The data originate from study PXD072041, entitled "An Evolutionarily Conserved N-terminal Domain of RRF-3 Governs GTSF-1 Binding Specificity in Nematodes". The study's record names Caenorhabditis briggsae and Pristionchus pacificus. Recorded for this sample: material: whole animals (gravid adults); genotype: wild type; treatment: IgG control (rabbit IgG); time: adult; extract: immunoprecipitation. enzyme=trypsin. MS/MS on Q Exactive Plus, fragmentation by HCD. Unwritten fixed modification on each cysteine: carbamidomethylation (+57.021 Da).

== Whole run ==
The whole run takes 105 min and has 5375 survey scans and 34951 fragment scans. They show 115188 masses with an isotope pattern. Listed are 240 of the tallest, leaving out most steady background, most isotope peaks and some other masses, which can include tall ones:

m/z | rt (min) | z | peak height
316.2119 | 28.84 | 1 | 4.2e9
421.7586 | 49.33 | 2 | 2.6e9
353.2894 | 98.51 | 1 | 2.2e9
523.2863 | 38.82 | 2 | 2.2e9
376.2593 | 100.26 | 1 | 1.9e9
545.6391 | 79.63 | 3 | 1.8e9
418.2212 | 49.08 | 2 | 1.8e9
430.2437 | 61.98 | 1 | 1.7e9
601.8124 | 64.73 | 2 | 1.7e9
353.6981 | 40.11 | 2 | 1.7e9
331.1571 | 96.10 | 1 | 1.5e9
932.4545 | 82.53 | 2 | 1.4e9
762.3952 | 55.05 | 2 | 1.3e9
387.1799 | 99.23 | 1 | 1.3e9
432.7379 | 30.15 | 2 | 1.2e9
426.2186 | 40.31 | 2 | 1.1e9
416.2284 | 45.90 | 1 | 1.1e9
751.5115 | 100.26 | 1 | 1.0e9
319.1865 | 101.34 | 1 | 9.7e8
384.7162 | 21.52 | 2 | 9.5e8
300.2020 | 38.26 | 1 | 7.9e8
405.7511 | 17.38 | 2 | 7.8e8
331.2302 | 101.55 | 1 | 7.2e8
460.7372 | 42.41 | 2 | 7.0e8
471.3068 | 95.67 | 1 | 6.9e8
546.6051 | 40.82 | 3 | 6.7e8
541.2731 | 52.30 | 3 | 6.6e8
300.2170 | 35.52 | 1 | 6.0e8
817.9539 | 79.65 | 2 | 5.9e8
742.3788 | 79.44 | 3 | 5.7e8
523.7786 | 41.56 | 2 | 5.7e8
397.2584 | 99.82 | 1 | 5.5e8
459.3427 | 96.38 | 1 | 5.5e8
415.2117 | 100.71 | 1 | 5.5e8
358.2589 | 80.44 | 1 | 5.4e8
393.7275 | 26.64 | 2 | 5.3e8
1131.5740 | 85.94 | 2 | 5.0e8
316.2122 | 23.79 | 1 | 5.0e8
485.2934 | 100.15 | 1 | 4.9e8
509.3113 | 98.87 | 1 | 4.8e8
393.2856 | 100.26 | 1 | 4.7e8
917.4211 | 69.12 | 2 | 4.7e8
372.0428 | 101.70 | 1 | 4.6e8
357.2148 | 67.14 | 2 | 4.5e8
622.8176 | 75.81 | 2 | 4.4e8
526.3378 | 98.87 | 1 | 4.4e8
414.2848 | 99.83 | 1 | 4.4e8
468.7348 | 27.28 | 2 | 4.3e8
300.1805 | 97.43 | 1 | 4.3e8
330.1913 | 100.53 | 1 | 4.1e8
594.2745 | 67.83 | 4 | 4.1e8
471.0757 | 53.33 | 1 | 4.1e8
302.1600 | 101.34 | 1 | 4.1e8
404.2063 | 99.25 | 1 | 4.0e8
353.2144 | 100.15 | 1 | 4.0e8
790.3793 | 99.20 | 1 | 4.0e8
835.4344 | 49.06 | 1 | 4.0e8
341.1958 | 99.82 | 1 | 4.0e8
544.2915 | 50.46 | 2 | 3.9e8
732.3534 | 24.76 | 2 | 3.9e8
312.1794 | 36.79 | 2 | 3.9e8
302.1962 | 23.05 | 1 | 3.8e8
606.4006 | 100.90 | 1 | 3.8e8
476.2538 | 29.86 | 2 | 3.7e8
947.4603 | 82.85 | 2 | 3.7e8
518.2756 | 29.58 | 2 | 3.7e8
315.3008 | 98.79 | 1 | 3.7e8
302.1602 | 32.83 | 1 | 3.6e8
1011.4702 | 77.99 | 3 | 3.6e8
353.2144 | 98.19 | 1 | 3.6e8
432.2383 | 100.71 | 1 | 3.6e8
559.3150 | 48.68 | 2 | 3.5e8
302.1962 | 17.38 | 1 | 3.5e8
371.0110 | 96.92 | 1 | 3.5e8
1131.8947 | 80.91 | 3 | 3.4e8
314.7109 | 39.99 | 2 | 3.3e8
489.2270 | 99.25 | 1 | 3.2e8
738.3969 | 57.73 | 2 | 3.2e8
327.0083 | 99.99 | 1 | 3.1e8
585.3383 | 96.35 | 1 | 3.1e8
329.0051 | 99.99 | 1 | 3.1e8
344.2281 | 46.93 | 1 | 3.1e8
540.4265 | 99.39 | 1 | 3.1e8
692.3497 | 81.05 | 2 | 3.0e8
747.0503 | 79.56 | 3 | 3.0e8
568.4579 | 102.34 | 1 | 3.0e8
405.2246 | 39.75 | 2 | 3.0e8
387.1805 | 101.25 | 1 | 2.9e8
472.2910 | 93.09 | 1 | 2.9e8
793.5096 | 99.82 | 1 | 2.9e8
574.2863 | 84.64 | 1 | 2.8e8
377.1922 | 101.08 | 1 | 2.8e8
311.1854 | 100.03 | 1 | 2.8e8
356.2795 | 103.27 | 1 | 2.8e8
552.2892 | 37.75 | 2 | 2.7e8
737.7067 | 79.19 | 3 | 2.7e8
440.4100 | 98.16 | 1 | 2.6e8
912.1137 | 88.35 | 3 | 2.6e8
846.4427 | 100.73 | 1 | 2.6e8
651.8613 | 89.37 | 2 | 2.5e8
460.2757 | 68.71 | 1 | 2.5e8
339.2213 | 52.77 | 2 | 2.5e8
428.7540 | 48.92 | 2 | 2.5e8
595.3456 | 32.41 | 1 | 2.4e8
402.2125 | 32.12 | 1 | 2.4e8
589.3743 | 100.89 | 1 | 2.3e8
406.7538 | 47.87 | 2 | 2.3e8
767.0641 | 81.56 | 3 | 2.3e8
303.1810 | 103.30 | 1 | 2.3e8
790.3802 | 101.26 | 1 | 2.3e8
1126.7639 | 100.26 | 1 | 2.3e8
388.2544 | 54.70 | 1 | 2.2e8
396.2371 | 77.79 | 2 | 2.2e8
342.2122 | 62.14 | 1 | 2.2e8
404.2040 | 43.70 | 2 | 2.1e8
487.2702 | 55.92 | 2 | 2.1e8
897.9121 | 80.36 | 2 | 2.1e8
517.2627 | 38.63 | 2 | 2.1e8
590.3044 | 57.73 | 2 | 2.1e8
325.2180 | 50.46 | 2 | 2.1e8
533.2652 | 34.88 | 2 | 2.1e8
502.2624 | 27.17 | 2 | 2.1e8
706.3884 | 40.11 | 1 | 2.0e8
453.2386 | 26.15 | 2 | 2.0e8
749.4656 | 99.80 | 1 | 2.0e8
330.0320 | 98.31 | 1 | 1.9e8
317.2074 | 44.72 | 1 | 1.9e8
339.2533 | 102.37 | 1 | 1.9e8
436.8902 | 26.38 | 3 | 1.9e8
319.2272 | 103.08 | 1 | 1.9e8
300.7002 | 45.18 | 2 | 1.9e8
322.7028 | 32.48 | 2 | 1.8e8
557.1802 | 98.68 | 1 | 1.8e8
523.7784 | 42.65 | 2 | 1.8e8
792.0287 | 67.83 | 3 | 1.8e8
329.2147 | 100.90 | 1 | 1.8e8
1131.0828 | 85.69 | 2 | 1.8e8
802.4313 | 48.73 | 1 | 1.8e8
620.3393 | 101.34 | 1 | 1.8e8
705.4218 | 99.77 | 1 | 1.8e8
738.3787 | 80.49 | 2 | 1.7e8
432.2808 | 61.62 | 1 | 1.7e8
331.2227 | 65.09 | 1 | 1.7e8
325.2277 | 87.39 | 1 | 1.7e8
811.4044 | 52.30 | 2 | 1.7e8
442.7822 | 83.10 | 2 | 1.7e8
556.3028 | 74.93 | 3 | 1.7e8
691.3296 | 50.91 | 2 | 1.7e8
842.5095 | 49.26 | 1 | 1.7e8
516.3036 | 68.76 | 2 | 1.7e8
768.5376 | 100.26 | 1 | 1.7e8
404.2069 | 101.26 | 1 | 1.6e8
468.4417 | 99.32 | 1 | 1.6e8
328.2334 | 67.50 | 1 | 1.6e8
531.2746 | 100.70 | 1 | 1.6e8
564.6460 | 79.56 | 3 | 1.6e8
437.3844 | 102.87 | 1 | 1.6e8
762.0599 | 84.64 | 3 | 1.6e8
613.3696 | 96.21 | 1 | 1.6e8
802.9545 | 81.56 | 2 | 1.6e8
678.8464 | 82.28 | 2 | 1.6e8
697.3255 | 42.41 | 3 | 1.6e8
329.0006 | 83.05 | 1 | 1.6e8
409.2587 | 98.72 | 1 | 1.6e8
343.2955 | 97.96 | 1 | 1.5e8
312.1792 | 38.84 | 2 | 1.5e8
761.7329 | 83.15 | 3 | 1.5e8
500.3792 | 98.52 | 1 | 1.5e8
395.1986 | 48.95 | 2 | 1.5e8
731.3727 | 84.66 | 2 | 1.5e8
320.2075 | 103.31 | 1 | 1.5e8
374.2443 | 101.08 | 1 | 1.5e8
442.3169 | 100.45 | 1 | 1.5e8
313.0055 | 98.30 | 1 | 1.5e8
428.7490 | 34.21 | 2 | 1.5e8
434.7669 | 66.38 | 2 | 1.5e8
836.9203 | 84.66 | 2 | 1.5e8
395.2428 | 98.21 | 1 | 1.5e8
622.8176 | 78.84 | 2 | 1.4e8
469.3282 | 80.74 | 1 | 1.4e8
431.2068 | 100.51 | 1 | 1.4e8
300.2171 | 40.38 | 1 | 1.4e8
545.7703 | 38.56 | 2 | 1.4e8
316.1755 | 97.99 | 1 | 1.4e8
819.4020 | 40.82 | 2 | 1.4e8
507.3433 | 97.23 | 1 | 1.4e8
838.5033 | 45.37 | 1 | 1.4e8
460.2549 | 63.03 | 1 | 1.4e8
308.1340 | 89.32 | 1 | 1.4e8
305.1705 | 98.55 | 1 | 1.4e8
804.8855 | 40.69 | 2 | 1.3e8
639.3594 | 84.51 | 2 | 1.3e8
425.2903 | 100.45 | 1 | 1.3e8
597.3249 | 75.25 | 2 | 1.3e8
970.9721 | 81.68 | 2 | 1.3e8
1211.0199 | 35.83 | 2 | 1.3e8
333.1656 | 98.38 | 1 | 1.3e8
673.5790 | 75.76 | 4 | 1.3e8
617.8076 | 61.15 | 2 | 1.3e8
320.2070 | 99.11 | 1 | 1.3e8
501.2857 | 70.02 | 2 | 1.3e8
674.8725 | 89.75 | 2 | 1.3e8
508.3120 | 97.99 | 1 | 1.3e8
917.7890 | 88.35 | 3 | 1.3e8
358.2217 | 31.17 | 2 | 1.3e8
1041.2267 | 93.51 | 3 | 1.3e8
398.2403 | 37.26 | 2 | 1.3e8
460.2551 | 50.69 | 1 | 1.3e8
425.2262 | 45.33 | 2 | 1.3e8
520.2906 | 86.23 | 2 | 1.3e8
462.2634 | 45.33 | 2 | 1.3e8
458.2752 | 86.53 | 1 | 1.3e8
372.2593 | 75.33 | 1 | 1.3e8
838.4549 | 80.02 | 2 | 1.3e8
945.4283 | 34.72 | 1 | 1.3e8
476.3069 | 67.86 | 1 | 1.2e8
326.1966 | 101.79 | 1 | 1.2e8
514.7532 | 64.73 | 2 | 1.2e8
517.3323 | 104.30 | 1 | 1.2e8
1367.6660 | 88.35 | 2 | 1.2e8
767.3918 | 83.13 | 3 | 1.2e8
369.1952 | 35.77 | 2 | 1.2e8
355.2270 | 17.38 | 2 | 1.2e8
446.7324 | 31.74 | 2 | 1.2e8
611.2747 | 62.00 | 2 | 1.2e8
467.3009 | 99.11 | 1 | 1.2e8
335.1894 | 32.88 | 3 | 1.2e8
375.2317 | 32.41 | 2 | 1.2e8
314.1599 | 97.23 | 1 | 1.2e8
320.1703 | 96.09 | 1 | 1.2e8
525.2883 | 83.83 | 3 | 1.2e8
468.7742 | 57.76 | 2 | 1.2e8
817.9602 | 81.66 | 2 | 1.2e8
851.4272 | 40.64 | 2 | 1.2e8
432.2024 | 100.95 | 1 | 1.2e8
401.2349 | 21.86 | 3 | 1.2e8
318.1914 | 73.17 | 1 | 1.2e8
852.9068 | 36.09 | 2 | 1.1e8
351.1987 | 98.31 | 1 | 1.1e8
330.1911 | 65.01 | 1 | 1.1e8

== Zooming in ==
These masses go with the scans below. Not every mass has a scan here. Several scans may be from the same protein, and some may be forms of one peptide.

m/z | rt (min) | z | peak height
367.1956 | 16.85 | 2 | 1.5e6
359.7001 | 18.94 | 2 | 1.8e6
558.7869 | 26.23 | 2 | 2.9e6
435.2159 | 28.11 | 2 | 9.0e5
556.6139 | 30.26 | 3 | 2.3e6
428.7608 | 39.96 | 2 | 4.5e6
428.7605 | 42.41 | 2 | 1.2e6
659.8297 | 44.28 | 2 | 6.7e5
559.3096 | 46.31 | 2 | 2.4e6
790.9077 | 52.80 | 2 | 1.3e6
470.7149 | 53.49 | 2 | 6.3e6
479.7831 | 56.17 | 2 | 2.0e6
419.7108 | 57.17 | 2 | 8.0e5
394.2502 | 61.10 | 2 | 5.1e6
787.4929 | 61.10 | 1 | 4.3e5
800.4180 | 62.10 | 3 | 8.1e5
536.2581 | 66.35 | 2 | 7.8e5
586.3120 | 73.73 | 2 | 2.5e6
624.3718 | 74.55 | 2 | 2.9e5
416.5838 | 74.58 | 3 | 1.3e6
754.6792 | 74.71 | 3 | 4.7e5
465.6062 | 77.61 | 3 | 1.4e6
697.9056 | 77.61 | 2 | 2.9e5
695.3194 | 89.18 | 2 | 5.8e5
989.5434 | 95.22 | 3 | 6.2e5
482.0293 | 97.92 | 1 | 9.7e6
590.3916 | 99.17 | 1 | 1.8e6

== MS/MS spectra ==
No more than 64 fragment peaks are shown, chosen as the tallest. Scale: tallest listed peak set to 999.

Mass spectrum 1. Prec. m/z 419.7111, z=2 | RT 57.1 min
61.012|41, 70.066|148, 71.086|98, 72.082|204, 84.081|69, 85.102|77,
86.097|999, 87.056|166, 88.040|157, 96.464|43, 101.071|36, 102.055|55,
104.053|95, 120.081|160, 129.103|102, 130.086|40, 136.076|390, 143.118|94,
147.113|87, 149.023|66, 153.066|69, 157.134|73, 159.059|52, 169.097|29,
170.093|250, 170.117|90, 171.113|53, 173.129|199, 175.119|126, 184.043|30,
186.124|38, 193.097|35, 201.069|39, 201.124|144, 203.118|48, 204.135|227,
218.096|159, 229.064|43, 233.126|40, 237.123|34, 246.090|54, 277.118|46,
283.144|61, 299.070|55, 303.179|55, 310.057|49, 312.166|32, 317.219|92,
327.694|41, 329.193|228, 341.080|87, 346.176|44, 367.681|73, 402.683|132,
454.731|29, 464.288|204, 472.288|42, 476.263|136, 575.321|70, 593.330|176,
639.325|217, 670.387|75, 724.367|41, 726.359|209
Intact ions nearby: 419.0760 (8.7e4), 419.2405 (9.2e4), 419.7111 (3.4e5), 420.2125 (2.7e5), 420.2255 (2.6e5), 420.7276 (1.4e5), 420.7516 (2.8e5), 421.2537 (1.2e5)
Shortlist:
1. NMEFLGK (very strong)
Source protein: glucuronosyltransferase (WBGene00118410, A0A2A6BWE4, Pristionchus pacificus)
Matched peaks: 84.081 [imm(K-NH3)]; 86.097 [imm(L/I)]; 87.056 [a1]; 102.055 [imm(E)]; 104.053 [imm(M)]; 120.081 [imm(F)]; 129.103 [y1-H2O]; 130.086 [y1-NH3]; 147.113 [y1]; 186.124 [y2-H2O]; 204.135 [y2]; 218.096 [a2]; 229.064 [b2-NH3]; 246.090 [b2]; 317.219 [y3]; 464.288 [y4]; 575.321 [y5-H2O]; 593.330 [y5]; 724.367 [y6]
Looks chimeric with: LSYFPGR (2+), giving 175.119 [y1]; 201.124 [b2]; 329.193 [y3]; 476.263 [y4]; 639.325 [y5]; 726.359 [y6]

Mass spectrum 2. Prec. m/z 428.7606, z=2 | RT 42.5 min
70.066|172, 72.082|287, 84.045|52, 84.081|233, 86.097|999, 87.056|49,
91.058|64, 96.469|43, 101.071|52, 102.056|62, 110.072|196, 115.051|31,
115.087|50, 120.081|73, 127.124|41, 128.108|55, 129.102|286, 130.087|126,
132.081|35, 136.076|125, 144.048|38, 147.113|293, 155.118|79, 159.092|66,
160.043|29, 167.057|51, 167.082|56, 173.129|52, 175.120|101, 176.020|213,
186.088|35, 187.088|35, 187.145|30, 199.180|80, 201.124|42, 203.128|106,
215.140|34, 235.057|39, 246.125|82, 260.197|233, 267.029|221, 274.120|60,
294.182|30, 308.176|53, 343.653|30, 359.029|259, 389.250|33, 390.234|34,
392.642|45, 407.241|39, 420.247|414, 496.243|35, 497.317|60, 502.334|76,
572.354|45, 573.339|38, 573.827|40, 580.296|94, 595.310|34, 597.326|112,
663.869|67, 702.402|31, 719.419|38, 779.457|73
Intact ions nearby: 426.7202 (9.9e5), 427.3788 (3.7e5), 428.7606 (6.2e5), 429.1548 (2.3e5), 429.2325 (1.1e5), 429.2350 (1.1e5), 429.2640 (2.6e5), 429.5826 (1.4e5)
Shortlist:
1. KPIEEIK (very weak)
Source protein: Uncharacterized protein (L3Y34_011209, A0AAE8ZQT6, Caenorhabditis briggsae), if the peptide is right
Matched peaks: 70.066 [imm(P)]; 84.045 [imm(E-H2O)]; 84.081 [imm(K-NH3)]; 86.097 [imm(L/I)]; 102.056 [imm(E)]; 129.102 [y1-H2O]; 130.087 [y1-NH3]; 147.113 [y1]; 260.197 [y2]; 420.247 [parent-NH3^2]; 580.296 [b5-NH3]; 597.326 [b5]

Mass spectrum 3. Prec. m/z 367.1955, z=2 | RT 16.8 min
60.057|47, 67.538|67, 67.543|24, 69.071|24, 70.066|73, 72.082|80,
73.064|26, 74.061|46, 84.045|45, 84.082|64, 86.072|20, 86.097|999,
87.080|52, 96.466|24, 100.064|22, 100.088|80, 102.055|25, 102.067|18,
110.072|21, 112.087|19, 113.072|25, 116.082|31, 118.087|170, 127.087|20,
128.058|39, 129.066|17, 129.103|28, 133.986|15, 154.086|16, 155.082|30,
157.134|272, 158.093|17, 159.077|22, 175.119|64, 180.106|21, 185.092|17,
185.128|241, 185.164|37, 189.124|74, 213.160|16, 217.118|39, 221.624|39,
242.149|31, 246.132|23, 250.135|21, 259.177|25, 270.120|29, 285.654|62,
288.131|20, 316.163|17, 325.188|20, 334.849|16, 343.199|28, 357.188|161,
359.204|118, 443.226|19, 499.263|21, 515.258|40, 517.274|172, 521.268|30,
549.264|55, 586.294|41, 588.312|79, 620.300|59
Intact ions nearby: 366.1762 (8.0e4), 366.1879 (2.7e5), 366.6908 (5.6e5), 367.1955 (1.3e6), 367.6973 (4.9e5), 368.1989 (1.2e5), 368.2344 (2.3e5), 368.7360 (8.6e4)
Shortlist:
1. IASEASR (very weak)
Matched peaks: 84.045 [imm(E-H2O)]; 86.097 [imm(L/I)]; 102.055 [imm(E)]; 112.087 [imm(R-NH3)]; 157.134 [a2]; 158.093 [y1-NH3]; 159.077 [internal-AS]; 175.119 [y1]; 185.128 [b2]; 316.163 [y3-NH3]; 549.264 [y5]; 620.300 [y6]

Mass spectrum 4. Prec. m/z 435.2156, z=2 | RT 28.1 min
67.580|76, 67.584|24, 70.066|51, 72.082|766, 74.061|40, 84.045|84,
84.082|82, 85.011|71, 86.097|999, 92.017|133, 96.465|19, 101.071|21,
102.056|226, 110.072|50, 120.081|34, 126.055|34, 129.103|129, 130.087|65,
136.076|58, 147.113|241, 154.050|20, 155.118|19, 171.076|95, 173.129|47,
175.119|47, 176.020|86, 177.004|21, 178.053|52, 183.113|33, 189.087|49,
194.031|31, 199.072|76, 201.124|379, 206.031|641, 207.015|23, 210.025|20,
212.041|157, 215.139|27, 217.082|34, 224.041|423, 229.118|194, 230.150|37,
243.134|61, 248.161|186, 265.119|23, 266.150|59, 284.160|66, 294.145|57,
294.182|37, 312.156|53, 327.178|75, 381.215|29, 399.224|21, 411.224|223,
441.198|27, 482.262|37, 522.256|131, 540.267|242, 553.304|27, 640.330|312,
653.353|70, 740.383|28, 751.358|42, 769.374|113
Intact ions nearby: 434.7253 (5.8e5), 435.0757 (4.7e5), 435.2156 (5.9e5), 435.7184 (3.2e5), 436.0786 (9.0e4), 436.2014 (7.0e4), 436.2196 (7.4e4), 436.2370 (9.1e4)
Shortlist:
1. ESIEYTK (very strong)
Source protein: Glutamyl-tRNA synthetase (WBGene00281812, A0A2A6BUB6, Pristionchus pacificus)
Matched peaks: 74.061 [imm(T)]; 84.045 [imm(E-H2O)]; 84.082 [imm(K-NH3)]; 86.097 [imm(L/I)]; 102.056 [a1]; 129.103 [y1-H2O]; 130.087 [y1-NH3]; 136.076 [imm(Y)]; 147.113 [y1]; 189.087 [a2]; 199.072 [b2-H2O]; 217.082 [b2]; 230.150 [y2-H2O]; 248.161 [y2]; 312.156 [b3-H2O]; 327.178 [y5^2]; 411.224 [y3]; 441.198 [b4-H2O]; 522.256 [y4-H2O]; 540.267 [y4]; 653.353 [y5]; 740.383 [y6]

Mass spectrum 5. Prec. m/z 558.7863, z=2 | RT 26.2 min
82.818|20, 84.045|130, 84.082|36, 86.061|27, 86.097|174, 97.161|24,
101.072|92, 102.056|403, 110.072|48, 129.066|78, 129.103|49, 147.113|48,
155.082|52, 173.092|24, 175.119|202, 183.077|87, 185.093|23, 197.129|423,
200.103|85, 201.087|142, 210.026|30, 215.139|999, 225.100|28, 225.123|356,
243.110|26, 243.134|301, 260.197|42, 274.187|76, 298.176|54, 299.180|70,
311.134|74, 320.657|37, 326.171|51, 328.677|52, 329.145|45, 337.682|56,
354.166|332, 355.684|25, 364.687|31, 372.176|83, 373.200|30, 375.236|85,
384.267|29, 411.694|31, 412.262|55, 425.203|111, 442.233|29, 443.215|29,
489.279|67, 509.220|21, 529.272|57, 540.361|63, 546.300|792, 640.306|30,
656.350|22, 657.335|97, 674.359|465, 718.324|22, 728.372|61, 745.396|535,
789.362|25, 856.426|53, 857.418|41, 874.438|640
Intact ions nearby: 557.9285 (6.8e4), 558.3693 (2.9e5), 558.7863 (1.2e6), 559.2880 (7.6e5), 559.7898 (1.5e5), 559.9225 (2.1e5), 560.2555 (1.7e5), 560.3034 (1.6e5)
Shortlist:
1. EIEAQGNTVR (very strong)
Source protein: Glutamyl-tRNA synthetase (WBGene00281812, A0A2A6BUB6, Pristionchus pacificus)
Matched peaks: 84.045 [imm(E-H2O)]; 86.097 [imm(L/I)]; 101.072 [imm(Q)]; 102.056 [a1]; 173.092 [internal-EA-CO]; 175.119 [y1]; 183.077 [internal-EA-H2O]; 200.103 [internal-AQ]; 201.087 [internal-EA]; 215.139 [a2]; 225.123 [b2-H2O]; 243.134 [b2]; 274.187 [y2]; 311.134 [internal-EAQ-H2O]; 328.677 [y6-H2O^2]; 329.145 [internal-EAQ]; 337.682 [y6^2]; 354.166 [b3-H2O]; 364.687 [y7-NH3^2]; 372.176 [b3]; 373.200 [y7^2]; 375.236 [y3]; 425.203 [b4-H2O]; 442.233 [internal-IEAQ]; 443.215 [b4]; 489.279 [y4]; 529.272 [y5-NH3]; 546.300 [y5]; 656.350 [y6-H2O]; 657.335 [y6-NH3]; 674.359 [y6]; 728.372 [y7-NH3]; 745.396 [y7]; 856.426 [y8-H2O]; 857.418 [y8-NH3]; 874.438 [y8]

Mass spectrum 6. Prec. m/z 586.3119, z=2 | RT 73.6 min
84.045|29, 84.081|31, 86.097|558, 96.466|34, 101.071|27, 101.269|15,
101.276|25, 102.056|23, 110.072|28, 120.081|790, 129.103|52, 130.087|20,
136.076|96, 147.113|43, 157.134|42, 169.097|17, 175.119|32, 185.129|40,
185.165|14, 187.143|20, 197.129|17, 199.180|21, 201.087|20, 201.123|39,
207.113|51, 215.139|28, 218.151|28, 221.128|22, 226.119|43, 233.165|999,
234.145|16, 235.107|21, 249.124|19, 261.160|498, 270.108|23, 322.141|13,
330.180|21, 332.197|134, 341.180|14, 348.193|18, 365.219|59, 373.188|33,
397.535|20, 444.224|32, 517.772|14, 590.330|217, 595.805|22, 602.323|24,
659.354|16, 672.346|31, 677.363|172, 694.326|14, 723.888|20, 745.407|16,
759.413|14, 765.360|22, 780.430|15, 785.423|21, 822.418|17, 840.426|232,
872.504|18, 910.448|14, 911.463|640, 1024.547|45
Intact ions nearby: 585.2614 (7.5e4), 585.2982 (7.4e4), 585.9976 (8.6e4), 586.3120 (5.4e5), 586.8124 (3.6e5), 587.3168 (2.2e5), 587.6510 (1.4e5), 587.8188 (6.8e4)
Shortlist:
1. FLAYSPQFAK (very strong)
Source protein: glucuronosyltransferase (WBGene00118410, A0A2A6BWE4, Pristionchus pacificus)
Matched peaks: 84.045 [imm(Q-NH3)]; 84.081 [imm(K-NH3)]; 86.097 [imm(L/I)]; 101.071 [imm(Q)]; 120.081 [imm(F)]; 129.103 [y1-H2O]; 130.087 [y1-NH3]; 136.076 [imm(Y)]; 147.113 [y1]; 157.134 [internal-LA-CO]; 185.129 [internal-LA]; 201.123 [y2-NH3]; 207.113 [internal-AY-CO]; 218.151 [y2]; 226.119 [internal-PQ]; 233.165 [a2]; 235.107 [internal-AY]; 261.160 [b2]; 322.141 [internal-AYS]; 330.180 [y6-H2O^2]; 332.197 [b3]; 348.193 [y3-NH3]; 365.219 [y3]; 373.188 [internal-PQF]; 444.224 [internal-PQFA]; 590.330 [y5]; 659.354 [y6-H2O]; 677.363 [y6]; 822.418 [y7-H2O]; 840.426 [y7]; 911.463 [y8]; 1024.547 [y9]

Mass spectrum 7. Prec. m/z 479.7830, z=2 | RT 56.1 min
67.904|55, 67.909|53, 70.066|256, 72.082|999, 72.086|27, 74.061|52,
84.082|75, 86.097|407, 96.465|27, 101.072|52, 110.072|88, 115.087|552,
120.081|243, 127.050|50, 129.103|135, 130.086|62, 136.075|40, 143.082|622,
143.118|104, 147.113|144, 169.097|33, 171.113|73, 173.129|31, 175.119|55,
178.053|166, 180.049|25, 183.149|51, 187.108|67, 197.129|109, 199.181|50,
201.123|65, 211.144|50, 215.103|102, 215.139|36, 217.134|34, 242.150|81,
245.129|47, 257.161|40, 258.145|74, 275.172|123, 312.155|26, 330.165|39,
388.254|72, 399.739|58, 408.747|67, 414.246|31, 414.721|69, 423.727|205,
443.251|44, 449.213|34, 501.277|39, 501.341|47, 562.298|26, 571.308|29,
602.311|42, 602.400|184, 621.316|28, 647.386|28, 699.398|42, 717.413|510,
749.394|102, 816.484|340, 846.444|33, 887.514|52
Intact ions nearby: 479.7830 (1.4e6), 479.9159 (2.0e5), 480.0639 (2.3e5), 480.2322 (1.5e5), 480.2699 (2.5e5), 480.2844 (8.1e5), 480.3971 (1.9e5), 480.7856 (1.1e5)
Shortlist:
1. AAVDTLLQK (very strong)
Source protein: Glutamyl-tRNA synthetase (WBGene00281812, A0A2A6BUB6, Pristionchus pacificus)
Matched peaks: 72.082 [imm(V)]; 74.061 [imm(T)]; 84.082 [imm(K-NH3)]; 86.097 [imm(L/I)]; 101.072 [imm(Q)]; 115.087 [a2]; 129.103 [y1-H2O]; 130.086 [y1-NH3]; 143.082 [b2]; 143.118 [internal-AV-CO]; 147.113 [y1]; 171.113 [internal-AV]; 187.108 [internal-VD-CO]; 197.129 [internal-TL-H2O]; 215.103 [internal-VD]; 215.139 [internal-TL]; 242.150 [b3]; 257.161 [y2-H2O]; 258.145 [y2-NH3]; 275.172 [y2]; 312.155 [internal-DTL-H2O]; 330.165 [internal-DTL]; 388.254 [y3]; 399.739 [y7-H2O^2]; 408.747 [y7^2]; 443.251 [internal-DTLL]; 501.341 [y4]; 571.308 [b6]; 699.398 [y6-H2O]; 717.413 [y6]; 816.484 [y7]; 887.514 [y8]

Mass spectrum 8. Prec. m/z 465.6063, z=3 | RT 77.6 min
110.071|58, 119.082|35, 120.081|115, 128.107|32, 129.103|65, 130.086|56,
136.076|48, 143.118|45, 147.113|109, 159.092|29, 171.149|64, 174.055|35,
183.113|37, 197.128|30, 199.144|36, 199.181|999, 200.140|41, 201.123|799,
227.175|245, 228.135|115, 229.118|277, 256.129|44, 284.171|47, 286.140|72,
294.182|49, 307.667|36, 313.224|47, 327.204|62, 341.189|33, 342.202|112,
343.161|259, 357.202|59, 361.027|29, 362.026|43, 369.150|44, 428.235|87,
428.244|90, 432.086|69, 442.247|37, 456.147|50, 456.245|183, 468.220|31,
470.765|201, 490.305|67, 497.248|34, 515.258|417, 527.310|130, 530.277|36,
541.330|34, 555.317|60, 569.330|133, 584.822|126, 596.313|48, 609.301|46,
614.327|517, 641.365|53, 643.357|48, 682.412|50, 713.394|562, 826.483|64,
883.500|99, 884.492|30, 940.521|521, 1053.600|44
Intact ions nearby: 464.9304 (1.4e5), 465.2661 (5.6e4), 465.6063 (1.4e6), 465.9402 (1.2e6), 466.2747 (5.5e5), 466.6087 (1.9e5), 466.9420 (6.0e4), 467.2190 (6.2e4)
Shortlist:
1. IIDIGGIVVSSGHK (very strong)
Source protein: glucuronosyltransferase (WBGene00118410, A0A2A6BWE4, Pristionchus pacificus)
Matched peaks: 110.071 [imm(H)]; 129.103 [y1-H2O]; 130.086 [y1-NH3]; 147.113 [y1]; 171.149 [internal-VV-CO]; 199.144 [internal-VV]; 199.181 [a2]; 201.123 [internal-ID-CO]; 227.175 [b2]; 228.135 [internal-IGG]; 229.118 [internal-ID]; 284.171 [y2]; 286.140 [internal-DIG]; 307.667 [y6^2]; 327.204 [internal-GGIV]; 341.189 [y3]; 342.202 [b3]; 343.161 [internal-DIGG]; 357.202 [y7^2]; 369.150 [internal-SSGH]; 442.247 [y9^2]; 470.765 [y10^2]; 497.248 [y5-H2O]; 515.258 [y5]; 527.310 [y11^2]; 569.330 [b6]; 584.822 [y12^2]; 596.313 [y6-H2O]; 614.327 [y6]; 641.365 [y13^2]; 682.412 [b7]; 713.394 [y7]; 826.483 [y8]; 883.500 [y9]; 940.521 [y10]; 1053.600 [y11]

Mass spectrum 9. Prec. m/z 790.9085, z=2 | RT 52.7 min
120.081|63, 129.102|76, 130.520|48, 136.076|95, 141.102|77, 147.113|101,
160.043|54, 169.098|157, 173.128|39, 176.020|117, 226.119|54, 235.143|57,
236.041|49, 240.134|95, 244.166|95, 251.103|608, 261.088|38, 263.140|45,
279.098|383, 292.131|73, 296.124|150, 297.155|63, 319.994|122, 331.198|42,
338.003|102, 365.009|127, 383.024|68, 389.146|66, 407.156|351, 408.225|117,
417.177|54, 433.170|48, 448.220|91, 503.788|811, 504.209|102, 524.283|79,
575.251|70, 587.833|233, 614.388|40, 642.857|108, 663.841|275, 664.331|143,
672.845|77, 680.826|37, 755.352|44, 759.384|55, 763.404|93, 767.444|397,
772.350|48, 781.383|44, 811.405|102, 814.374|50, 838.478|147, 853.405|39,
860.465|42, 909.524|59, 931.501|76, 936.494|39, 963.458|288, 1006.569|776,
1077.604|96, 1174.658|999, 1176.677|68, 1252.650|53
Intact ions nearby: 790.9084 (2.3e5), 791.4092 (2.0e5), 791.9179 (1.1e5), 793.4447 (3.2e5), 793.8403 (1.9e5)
Shortlist:
1. DYQPAPAAPAAAAAAPK (very strong)
Source protein: Glutamyl-tRNA synthetase (WBGene00281812, A0A2A6BUB6, Pristionchus pacificus)
Matched peaks: 129.102 [y1-H2O]; 136.076 [imm(Y)]; 141.102 [internal-PA-CO]; 147.113 [y1]; 169.098 [internal-PA]; 226.119 [internal-QP]; 240.134 [internal-APA]; 244.166 [y2]; 251.103 [a2]; 261.088 [b2-H2O]; 279.098 [b2]; 292.131 [internal-YQ]; 297.155 [internal-QPA]; 389.146 [b3-H2O]; 407.156 [b3]; 408.225 [internal-PAPAA]; 503.788 [y12^2]; 504.209 [b4]; 575.251 [b5]; 587.833 [y14^2]; 767.444 [y9]; 814.374 [b8]; 838.478 [y10]; 909.524 [y11]; 1006.569 [y12]; 1077.604 [y13]; 1174.658 [y14]

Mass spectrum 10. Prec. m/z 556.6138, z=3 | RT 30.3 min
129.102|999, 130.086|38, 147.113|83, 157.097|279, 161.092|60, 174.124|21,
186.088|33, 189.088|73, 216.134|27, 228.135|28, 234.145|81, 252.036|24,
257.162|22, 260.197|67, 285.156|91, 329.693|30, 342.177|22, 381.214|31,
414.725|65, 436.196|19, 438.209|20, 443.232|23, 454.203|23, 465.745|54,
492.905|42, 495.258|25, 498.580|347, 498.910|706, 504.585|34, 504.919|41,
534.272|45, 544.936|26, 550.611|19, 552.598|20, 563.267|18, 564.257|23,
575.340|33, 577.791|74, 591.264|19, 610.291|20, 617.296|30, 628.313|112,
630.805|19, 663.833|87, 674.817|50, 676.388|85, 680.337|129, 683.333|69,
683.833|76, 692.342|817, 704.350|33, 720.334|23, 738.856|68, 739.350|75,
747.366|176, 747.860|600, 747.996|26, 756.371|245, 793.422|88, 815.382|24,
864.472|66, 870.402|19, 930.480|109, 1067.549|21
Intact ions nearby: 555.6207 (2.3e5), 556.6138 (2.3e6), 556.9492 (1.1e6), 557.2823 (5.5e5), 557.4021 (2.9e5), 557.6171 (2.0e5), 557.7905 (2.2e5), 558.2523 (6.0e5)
Shortlist:
1. GVQGATSHHLGQNFSK (very strong)
Source protein: Glutamyl-tRNA synthetase (WBGene00281812, A0A2A6BUB6, Pristionchus pacificus)
Matched peaks: 129.102 [a2]; 130.086 [y1-NH3]; 147.113 [y1]; 157.097 [b2]; 161.092 [internal-TS-CO]; 186.088 [internal-QG]; 189.088 [internal-TS]; 216.134 [y2-H2O]; 228.135 [internal-VQ]; 234.145 [y2]; 257.162 [a3]; 285.156 [b3]; 342.177 [b4]; 381.214 [y3]; 438.209 [b9^2]; 465.745 [y8^2]; 495.258 [y4]; 504.585 [y14^3]; 504.919 [y14^3 M+1]; 534.272 [y9^2]; 550.611 [parent-H2O^3]; 577.791 [y10^2]; 628.313 [y11^2]; 663.833 [y12^2]; 680.337 [y6]; 683.333 [y13-H2O^2]; 683.833 [y13-NH3^2]; 692.342 [y13^2]; 747.366 [y14-H2O^2]; 747.860 [y14-NH3^2]; 756.371 [y14^2]; 793.422 [y7]; 930.480 [y8]

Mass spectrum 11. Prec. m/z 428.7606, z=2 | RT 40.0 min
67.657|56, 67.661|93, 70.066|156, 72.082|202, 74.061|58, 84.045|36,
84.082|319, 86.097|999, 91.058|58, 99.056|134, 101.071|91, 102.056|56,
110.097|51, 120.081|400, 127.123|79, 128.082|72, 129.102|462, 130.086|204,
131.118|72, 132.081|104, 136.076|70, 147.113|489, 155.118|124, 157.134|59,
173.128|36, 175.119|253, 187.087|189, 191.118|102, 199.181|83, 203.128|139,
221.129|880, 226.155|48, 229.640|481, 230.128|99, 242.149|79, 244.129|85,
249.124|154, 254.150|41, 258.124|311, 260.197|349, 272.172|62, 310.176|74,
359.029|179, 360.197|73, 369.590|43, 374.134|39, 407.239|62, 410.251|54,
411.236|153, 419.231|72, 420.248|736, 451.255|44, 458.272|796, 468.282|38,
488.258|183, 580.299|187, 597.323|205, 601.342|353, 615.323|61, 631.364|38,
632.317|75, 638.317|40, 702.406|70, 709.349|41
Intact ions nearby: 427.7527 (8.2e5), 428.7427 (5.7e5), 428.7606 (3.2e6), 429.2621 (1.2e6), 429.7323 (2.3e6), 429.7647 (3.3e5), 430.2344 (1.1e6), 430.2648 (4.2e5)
Shortlist:
1. KPIEEIK (strong)
Source protein: Uncharacterized protein (L3Y34_011209, A0AAE8ZQT6, Caenorhabditis briggsae)
Matched peaks: 70.066 [imm(P)]; 84.045 [imm(E-H2O)]; 84.082 [imm(K-NH3)]; 86.097 [imm(L/I)]; 102.056 [imm(E)]; 129.102 [y1-H2O]; 130.086 [y1-NH3]; 147.113 [y1]; 226.155 [b2]; 260.197 [y2]; 420.248 [parent-NH3^2]; 451.255 [b4-NH3]; 468.282 [b4]; 580.299 [b5-NH3]; 597.323 [b5]; 631.364 [y5]

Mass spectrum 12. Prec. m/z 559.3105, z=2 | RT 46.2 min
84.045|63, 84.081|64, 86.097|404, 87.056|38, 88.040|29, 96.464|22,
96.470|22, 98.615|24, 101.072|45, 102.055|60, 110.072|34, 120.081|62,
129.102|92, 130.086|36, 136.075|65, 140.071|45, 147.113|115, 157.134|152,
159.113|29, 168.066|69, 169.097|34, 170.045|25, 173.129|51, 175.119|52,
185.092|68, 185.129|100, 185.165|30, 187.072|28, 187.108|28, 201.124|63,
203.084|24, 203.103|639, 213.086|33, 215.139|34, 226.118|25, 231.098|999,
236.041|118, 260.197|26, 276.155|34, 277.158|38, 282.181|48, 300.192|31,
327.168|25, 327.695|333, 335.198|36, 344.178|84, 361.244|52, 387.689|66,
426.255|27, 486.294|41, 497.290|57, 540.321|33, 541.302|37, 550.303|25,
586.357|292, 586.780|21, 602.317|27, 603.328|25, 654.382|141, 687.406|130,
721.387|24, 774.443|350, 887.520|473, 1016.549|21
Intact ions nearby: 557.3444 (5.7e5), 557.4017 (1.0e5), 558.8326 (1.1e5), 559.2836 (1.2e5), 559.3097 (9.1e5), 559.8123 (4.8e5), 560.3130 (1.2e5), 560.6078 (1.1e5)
Shortlist:
1. TELSTPQTLK (very strong)
Source protein: glucuronosyltransferase (WBGene00118410, A0A2A6BWE4, Pristionchus pacificus)
Matched peaks: 84.045 [imm(E-H2O)]; 84.081 [imm(K-NH3)]; 86.097 [imm(L/I)]; 101.072 [imm(Q)]; 102.055 [imm(E)]; 129.102 [y1-H2O]; 130.086 [y1-NH3]; 147.113 [y1]; 173.129 [internal-LS-CO]; 201.124 [internal-LS]; 203.103 [a2]; 213.086 [b2-H2O]; 215.139 [internal-TL]; 226.118 [internal-PQ]; 231.098 [b2]; 260.197 [y2]; 327.168 [internal-TPQ]; 335.198 [y6-H2O^2]; 344.178 [b3]; 361.244 [y3]; 550.303 [parent-H2O^2]; 586.357 [y5]; 687.406 [y6]; 774.443 [y7]; 887.520 [y8]; 1016.549 [y9]

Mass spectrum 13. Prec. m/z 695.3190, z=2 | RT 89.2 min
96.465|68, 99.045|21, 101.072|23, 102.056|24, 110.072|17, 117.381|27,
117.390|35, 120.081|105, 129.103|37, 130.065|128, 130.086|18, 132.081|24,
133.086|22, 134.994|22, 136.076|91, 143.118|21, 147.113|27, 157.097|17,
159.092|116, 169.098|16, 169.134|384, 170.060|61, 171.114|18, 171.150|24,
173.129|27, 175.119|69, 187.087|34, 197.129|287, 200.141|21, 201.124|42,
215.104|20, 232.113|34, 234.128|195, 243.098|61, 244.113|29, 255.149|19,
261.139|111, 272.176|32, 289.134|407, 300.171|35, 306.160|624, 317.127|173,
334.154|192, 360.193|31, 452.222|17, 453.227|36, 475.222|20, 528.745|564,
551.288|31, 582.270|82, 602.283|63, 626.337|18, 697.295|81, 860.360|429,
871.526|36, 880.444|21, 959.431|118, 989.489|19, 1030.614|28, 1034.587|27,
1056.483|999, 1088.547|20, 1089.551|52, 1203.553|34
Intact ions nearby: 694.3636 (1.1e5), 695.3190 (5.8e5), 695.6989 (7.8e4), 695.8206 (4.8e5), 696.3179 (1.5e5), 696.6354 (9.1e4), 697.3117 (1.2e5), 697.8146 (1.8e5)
Shortlist:
1. WFPVYDEMFR (very strong)
Source protein: glucuronosyltransferase (WBGene00118410, A0A2A6BWE4, Pristionchus pacificus)
Matched peaks: 102.056 [imm(E)]; 120.081 [imm(F)]; 136.076 [imm(Y)]; 159.092 [imm(W)]; 169.134 [internal-PV-CO]; 175.119 [y1]; 197.129 [internal-PV]; 306.160 [a2]; 334.154 [b2]; 360.193 [internal-PVY]; 453.227 [y3]; 475.222 [internal-PVYD]; 528.745 [y8^2]; 582.270 [y4]; 602.283 [y9^2]; 697.295 [y5]; 860.360 [y6]; 959.431 [y7]; 1056.483 [y8]; 1203.553 [y9]

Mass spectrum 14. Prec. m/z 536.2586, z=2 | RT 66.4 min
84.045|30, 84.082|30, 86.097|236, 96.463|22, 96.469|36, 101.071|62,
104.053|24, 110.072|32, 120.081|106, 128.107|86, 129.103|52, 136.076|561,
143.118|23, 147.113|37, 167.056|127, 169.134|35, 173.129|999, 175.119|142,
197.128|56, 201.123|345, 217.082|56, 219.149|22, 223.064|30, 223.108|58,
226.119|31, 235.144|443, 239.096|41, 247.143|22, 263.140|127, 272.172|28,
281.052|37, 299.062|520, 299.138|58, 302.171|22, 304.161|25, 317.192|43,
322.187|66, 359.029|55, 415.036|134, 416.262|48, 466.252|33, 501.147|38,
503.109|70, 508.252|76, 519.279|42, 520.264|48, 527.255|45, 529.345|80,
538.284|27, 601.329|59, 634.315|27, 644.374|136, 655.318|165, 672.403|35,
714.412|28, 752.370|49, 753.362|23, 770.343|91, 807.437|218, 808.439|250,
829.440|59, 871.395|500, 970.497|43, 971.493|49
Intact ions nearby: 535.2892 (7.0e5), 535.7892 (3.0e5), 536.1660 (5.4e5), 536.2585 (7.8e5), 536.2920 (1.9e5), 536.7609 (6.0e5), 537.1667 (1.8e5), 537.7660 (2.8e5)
Shortlist:
1. TVTDFGEFR (strong)
Source protein: Glutamyl-tRNA synthetase (WBGene00281812, A0A2A6BUB6, Pristionchus pacificus)
Matched peaks: 84.045 [imm(E-H2O)]; 120.081 [imm(F)]; 173.129 [a2]; 175.119 [y1]; 201.123 [b2]; 302.171 [b3]; 322.187 [y2]; 508.252 [y4]; 527.255 [parent-H2O^2]; 655.318 [y5]; 770.343 [y6]; 871.395 [y7]
Looks chimeric with: VYYDLVAAR (2+), giving 263.140 [b2]; 317.192 [y3]; 416.262 [y4]; 529.345 [y5]; 644.374 [y6]; 807.437 [y7]; 970.497 [y8]

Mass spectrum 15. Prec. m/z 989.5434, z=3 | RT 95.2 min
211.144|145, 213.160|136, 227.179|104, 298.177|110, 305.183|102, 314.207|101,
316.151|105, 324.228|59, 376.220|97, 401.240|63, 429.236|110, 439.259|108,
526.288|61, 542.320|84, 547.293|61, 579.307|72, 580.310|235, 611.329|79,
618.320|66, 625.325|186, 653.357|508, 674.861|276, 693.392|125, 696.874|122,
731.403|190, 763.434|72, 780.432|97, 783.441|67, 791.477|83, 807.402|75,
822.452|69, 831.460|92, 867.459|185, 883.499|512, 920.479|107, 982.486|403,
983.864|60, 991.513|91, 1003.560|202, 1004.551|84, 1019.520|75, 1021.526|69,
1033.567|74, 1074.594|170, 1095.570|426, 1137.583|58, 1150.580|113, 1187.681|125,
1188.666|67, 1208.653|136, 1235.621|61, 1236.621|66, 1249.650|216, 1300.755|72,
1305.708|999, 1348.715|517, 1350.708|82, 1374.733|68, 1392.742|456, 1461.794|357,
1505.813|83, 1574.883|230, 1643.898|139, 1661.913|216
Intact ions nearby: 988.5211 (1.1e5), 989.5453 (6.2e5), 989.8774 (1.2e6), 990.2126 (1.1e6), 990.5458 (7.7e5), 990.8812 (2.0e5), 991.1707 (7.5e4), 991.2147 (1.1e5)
Shortlist:
1. ISDILIDGGHEVVLLSPILDSSLGFAGTK (very strong)
Source protein: glucuronosyltransferase (WBGene00118410, A0A2A6BWE4, Pristionchus pacificus)
Matched peaks: 211.144 [internal-PI]; 213.160 [internal-VL]; 298.177 [internal-LSP]; 305.183 [y3]; 314.207 [internal-LLS]; 316.151 [b3]; 324.228 [internal-PIL]; 376.220 [y4]; 401.240 [a4]; 429.236 [b4]; 439.259 [internal-PILD]; 526.288 [internal-PILDS]; 542.320 [b5]; 580.310 [y6]; 625.325 [b12^2]; 653.357 [y13^2]; 674.861 [b13^2]; 693.392 [y7]; 696.874 [y14^2]; 731.403 [b14^2]; 780.432 [y8]; 822.452 [b16-H2O^2]; 831.460 [b16^2]; 867.459 [y9]; 982.486 [y10]; 983.864 [parent-NH3^3]; 1021.526 [b10]; 1033.567 [y20-NH3^2]; 1095.570 [y11]; 1150.580 [b11]; 1208.653 [y12]; 1249.650 [b12]; 1305.708 [y13]; 1348.715 [b13]; 1374.733 [y14-H2O]; 1392.742 [y14]; 1461.794 [b14]; 1505.813 [y15]; 1574.883 [b15]; 1643.898 [b16-H2O]; 1661.913 [b16]

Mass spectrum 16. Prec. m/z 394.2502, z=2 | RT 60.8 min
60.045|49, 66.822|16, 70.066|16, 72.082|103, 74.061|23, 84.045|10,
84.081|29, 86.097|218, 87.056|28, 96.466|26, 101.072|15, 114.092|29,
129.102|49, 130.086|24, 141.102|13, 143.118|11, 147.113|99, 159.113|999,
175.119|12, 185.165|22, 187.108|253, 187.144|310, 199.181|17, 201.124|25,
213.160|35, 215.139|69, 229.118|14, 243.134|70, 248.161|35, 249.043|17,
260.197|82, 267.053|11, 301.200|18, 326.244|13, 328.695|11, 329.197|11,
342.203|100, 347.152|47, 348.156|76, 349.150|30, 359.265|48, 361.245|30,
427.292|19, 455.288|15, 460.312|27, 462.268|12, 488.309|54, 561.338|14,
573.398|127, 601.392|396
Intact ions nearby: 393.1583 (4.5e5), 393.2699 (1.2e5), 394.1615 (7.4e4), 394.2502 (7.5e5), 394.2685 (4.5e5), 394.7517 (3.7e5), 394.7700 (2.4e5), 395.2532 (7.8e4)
Shortlist:
1. SVLEVIK (very strong)
Source protein: glucuronosyltransferase (WBGene00118410, A0A2A6BWE4, Pristionchus pacificus)
Matched peaks: 60.045 [a1]; 72.082 [imm(V)]; 84.045 [imm(E-H2O)]; 84.081 [imm(K-NH3)]; 86.097 [imm(L/I)]; 129.102 [y1-H2O]; 130.086 [y1-NH3]; 147.113 [y1]; 159.113 [a2]; 185.165 [internal-VL-CO]; 187.108 [b2]; 201.124 [internal-EV-CO]; 213.160 [internal-VL]; 215.139 [internal-LE-CO]; 229.118 [internal-EV]; 243.134 [internal-LE]; 260.197 [y2]; 301.200 [y5^2]; 342.203 [internal-VLE]; 359.265 [y3]; 455.288 [internal-LEVI]; 488.309 [y4]; 601.392 [y5]

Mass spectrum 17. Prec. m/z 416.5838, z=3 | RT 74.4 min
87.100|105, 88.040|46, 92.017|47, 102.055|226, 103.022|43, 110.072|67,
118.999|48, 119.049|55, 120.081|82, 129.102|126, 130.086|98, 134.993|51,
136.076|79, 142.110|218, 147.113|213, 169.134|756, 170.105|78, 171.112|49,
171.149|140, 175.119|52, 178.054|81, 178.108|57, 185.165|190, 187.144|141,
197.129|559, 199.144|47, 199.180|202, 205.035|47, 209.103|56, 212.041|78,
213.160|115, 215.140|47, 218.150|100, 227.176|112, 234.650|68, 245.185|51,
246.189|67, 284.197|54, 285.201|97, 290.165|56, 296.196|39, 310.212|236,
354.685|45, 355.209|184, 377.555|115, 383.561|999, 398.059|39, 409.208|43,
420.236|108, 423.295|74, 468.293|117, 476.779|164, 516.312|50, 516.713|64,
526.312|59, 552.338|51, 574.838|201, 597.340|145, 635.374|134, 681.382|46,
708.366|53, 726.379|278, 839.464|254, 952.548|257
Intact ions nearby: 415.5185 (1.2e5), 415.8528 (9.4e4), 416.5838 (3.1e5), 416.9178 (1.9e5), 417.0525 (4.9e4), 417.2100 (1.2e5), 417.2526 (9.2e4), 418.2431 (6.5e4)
Shortlist:
1. VPVLLEEIHAK (very strong)
Source protein: Glutamyl-tRNA synthetase (WBGene00281812, A0A2A6BUB6, Pristionchus pacificus)
Matched peaks: 102.055 [imm(E)]; 110.072 [imm(H)]; 129.102 [y1-H2O]; 130.086 [y1-NH3]; 147.113 [y1]; 169.134 [a2]; 178.108 [y3^2]; 185.165 [internal-VL-CO]; 197.129 [b2]; 199.180 [internal-LL-CO]; 209.103 [internal-HA]; 213.160 [internal-VL]; 218.150 [y2]; 227.176 [internal-LL]; 234.650 [y4^2]; 290.165 [y5-H2O^2]; 296.196 [b3]; 310.212 [internal-PVL]; 354.685 [y6-H2O^2]; 355.209 [y3]; 383.561 [y10^3]; 420.236 [y7^2]; 423.295 [internal-PVLL]; 468.293 [y4]; 476.779 [y8^2]; 526.312 [y9^2]; 552.338 [internal-PVLLE]; 574.838 [y10^2]; 597.340 [y5]; 681.382 [internal-PVLLEE]; 708.366 [y6-H2O]; 726.379 [y6]; 839.464 [y7]; 952.548 [y8]

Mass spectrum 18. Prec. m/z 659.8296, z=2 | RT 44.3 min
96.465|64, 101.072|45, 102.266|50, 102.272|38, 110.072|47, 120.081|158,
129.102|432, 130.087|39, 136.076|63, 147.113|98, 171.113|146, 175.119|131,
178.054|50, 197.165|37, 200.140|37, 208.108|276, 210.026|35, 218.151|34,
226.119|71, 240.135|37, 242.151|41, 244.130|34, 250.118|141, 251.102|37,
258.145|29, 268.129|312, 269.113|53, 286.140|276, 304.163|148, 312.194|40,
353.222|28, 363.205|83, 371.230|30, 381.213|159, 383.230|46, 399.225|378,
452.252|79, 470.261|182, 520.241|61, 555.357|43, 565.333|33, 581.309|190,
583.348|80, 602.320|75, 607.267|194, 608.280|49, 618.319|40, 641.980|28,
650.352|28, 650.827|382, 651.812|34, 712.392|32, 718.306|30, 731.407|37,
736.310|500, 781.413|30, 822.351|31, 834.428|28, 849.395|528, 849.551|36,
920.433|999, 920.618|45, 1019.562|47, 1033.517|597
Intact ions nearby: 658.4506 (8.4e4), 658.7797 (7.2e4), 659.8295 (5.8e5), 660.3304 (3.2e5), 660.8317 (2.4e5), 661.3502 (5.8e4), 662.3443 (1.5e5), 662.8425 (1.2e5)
Shortlist: no confident match

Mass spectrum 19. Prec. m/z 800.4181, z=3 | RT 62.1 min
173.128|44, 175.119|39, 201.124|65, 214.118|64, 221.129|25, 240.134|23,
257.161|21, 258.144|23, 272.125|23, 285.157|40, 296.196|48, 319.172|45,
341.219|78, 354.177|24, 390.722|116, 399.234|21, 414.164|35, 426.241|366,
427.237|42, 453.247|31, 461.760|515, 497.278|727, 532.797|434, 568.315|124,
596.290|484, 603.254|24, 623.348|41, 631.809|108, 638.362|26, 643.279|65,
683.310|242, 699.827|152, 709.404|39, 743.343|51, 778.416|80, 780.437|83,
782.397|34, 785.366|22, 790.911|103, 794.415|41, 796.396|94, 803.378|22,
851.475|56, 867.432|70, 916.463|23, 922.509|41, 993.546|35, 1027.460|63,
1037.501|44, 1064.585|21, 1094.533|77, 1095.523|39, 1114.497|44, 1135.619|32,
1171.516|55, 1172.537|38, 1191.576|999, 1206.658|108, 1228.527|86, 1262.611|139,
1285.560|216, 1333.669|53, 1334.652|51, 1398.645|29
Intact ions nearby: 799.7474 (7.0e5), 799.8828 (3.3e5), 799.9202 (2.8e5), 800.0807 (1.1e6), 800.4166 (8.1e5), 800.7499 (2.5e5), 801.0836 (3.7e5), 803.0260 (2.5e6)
Shortlist:
1. AGAAKPAAAAAAAAAAPGGSDGGAAALYR picked at isotope +2 (very strong)
Source protein: Glutamyl-tRNA synthetase (WBGene00281812, A0A2A6BUB6, Pristionchus pacificus)
Matched peaks: 175.119 [y1]; 214.118 [internal-AAA]; 240.134 [b6-NH3^2]; 285.157 [internal-AAAA]; 390.722 [b10^2]; 399.234 [b5]; 414.164 [internal-PGGSD]; 426.241 [b11^2]; 453.247 [b12-NH3^2]; 461.760 [b12^2]; 497.278 [b13^2]; 532.797 [b14^2]; 568.315 [b15^2]; 596.290 [y13^2]; 631.809 [y14^2]; 638.362 [b8]; 709.404 [b9]; 778.416 [y8]; 780.437 [b10]; 851.475 [b11]; 867.432 [b23^2]; 922.509 [b12]; 993.546 [b13]; 1037.501 [y11]; 1064.585 [b14]; 1135.619 [b15]; 1191.576 [y13]; 1206.658 [b16]; 1262.611 [y14]

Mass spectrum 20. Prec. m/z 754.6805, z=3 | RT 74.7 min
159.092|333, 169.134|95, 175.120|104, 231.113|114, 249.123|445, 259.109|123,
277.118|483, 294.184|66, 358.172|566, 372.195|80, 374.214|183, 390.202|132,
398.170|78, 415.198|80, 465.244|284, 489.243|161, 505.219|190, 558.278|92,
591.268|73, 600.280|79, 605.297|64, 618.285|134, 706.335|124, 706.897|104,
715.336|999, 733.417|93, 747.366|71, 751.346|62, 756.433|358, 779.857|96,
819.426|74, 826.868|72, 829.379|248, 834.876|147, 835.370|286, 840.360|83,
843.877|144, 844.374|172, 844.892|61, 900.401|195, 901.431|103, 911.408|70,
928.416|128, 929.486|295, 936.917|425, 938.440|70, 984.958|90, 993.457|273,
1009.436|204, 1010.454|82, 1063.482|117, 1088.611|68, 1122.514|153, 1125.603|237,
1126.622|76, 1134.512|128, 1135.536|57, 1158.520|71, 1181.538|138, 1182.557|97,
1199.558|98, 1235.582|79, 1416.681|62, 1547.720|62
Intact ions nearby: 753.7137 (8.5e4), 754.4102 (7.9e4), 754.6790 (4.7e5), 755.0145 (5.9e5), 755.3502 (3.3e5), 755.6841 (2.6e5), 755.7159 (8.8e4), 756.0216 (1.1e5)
Shortlist:
1. EFLWQEGHTAYANPEDAQR (very strong)
Source protein: Glutamyl-tRNA synthetase (WBGene00281812, A0A2A6BUB6, Pristionchus pacificus)
Matched peaks: 159.092 [imm(W)]; 175.120 [y1]; 249.123 [a2]; 259.109 [b2-H2O]; 277.118 [b2]; 358.172 [y6^2]; 372.195 [b3-H2O]; 374.214 [y3]; 390.202 [b3]; 415.198 [y7^2]; 489.243 [y4]; 558.278 [b4-H2O]; 591.268 [b10-H2O^2]; 600.280 [b10^2]; 618.285 [y5]; 715.336 [y6]; 779.857 [y14^2]; 829.379 [y7]; 834.876 [y15-H2O^2]; 835.370 [y15-NH3^2]; 843.877 [y15^2]; 844.374 [y15^2 M+1]; 928.416 [y16-NH3^2]; 936.917 [y16^2]; 984.958 [y17-NH3^2]; 993.457 [y17^2]; 1009.436 [b8-H2O]; 1010.454 [b8-NH3]; 1063.482 [y9]; 1134.512 [y10]; 1181.538 [b10-H2O]; 1199.558 [b10]; 1235.582 [y11]

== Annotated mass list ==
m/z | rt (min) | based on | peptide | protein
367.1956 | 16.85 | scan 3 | IASEASR (only a guess) | -
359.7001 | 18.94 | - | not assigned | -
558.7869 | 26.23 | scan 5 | EIEAQGNTVR | Glutamyl-tRNA synthetase (A0A2A6BUB6)
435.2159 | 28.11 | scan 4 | ESIEYTK | Glutamyl-tRNA synthetase (A0A2A6BUB6)
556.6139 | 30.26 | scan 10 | GVQGATSHHLGQNFSK | Glutamyl-tRNA synthetase (A0A2A6BUB6)
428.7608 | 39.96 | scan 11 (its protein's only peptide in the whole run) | KPIEEIK | Uncharacterized protein (A0AAE8ZQT6) (rests on one peptide)
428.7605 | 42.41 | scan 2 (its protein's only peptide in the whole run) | KPIEEIK (only a guess) | Uncharacterized protein (A0AAE8ZQT6), if the peptide is right (rests on one peptide)
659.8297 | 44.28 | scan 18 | not assigned | -
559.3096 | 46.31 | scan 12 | TELSTPQTLK | glucuronosyltransferase (A0A2A6BWE4)
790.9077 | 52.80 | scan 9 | DYQPAPAAPAAAAAAPK | Glutamyl-tRNA synthetase (A0A2A6BUB6)
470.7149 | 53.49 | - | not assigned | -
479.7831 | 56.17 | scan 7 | AAVDTLLQK | Glutamyl-tRNA synthetase (A0A2A6BUB6)
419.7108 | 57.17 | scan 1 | NMEFLGK | glucuronosyltransferase (A0A2A6BWE4)
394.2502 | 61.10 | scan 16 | SVLEVIK | glucuronosyltransferase (A0A2A6BWE4)
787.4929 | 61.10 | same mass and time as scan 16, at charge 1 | SVLEVIK | glucuronosyltransferase (A0A2A6BWE4)
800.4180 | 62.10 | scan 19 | AGAAKPAAAAAAAAAAPGGSDGGAAALYR picked at isotope +2 | Glutamyl-tRNA synthetase (A0A2A6BUB6)
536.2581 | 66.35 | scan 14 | TVTDFGEFR | Glutamyl-tRNA synthetase (A0A2A6BUB6)
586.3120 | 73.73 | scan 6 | FLAYSPQFAK | glucuronosyltransferase (A0A2A6BWE4)
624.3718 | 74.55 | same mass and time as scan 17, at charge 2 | VPVLLEEIHAK | Glutamyl-tRNA synthetase (A0A2A6BUB6)
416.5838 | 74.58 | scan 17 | VPVLLEEIHAK | Glutamyl-tRNA synthetase (A0A2A6BUB6)
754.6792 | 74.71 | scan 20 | EFLWQEGHTAYANPEDAQR | Glutamyl-tRNA synthetase (A0A2A6BUB6)
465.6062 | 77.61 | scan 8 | IIDIGGIVVSSGHK | glucuronosyltransferase (A0A2A6BWE4)
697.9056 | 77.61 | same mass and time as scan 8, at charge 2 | IIDIGGIVVSSGHK | glucuronosyltransferase (A0A2A6BWE4)
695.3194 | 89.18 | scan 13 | WFPVYDEMFR | glucuronosyltransferase (A0A2A6BWE4)
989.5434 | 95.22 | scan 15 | ISDILIDGGHEVVLLSPILDSSLGFAGTK | glucuronosyltransferase (A0A2A6BWE4)
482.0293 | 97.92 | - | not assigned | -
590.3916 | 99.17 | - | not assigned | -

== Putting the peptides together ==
- Scans 1, 6, 8, 12, 13, 15 and 16: 7 peptides of glucuronosyltransferase (WBGene00118410, A0A2A6BWE4, Pristionchus pacificus). These scans cover residues 364-373, 382-410, 562-571, 608-621, 658-664, 756-765 and 802-808 of its 870 residues.
- Scans 4, 5, 7, 9, 10, 14, 17, 19 and 20: 9 peptides of Glutamyl-tRNA synthetase (WBGene00281812, A0A2A6BUB6, Pristionchus pacificus). These scans cover residues 651-657, 715-753, 1062-1078, 1254-1272, 1323-1338, 1415-1423, 1487-1497 and 1512-1520 of its 2356 residues.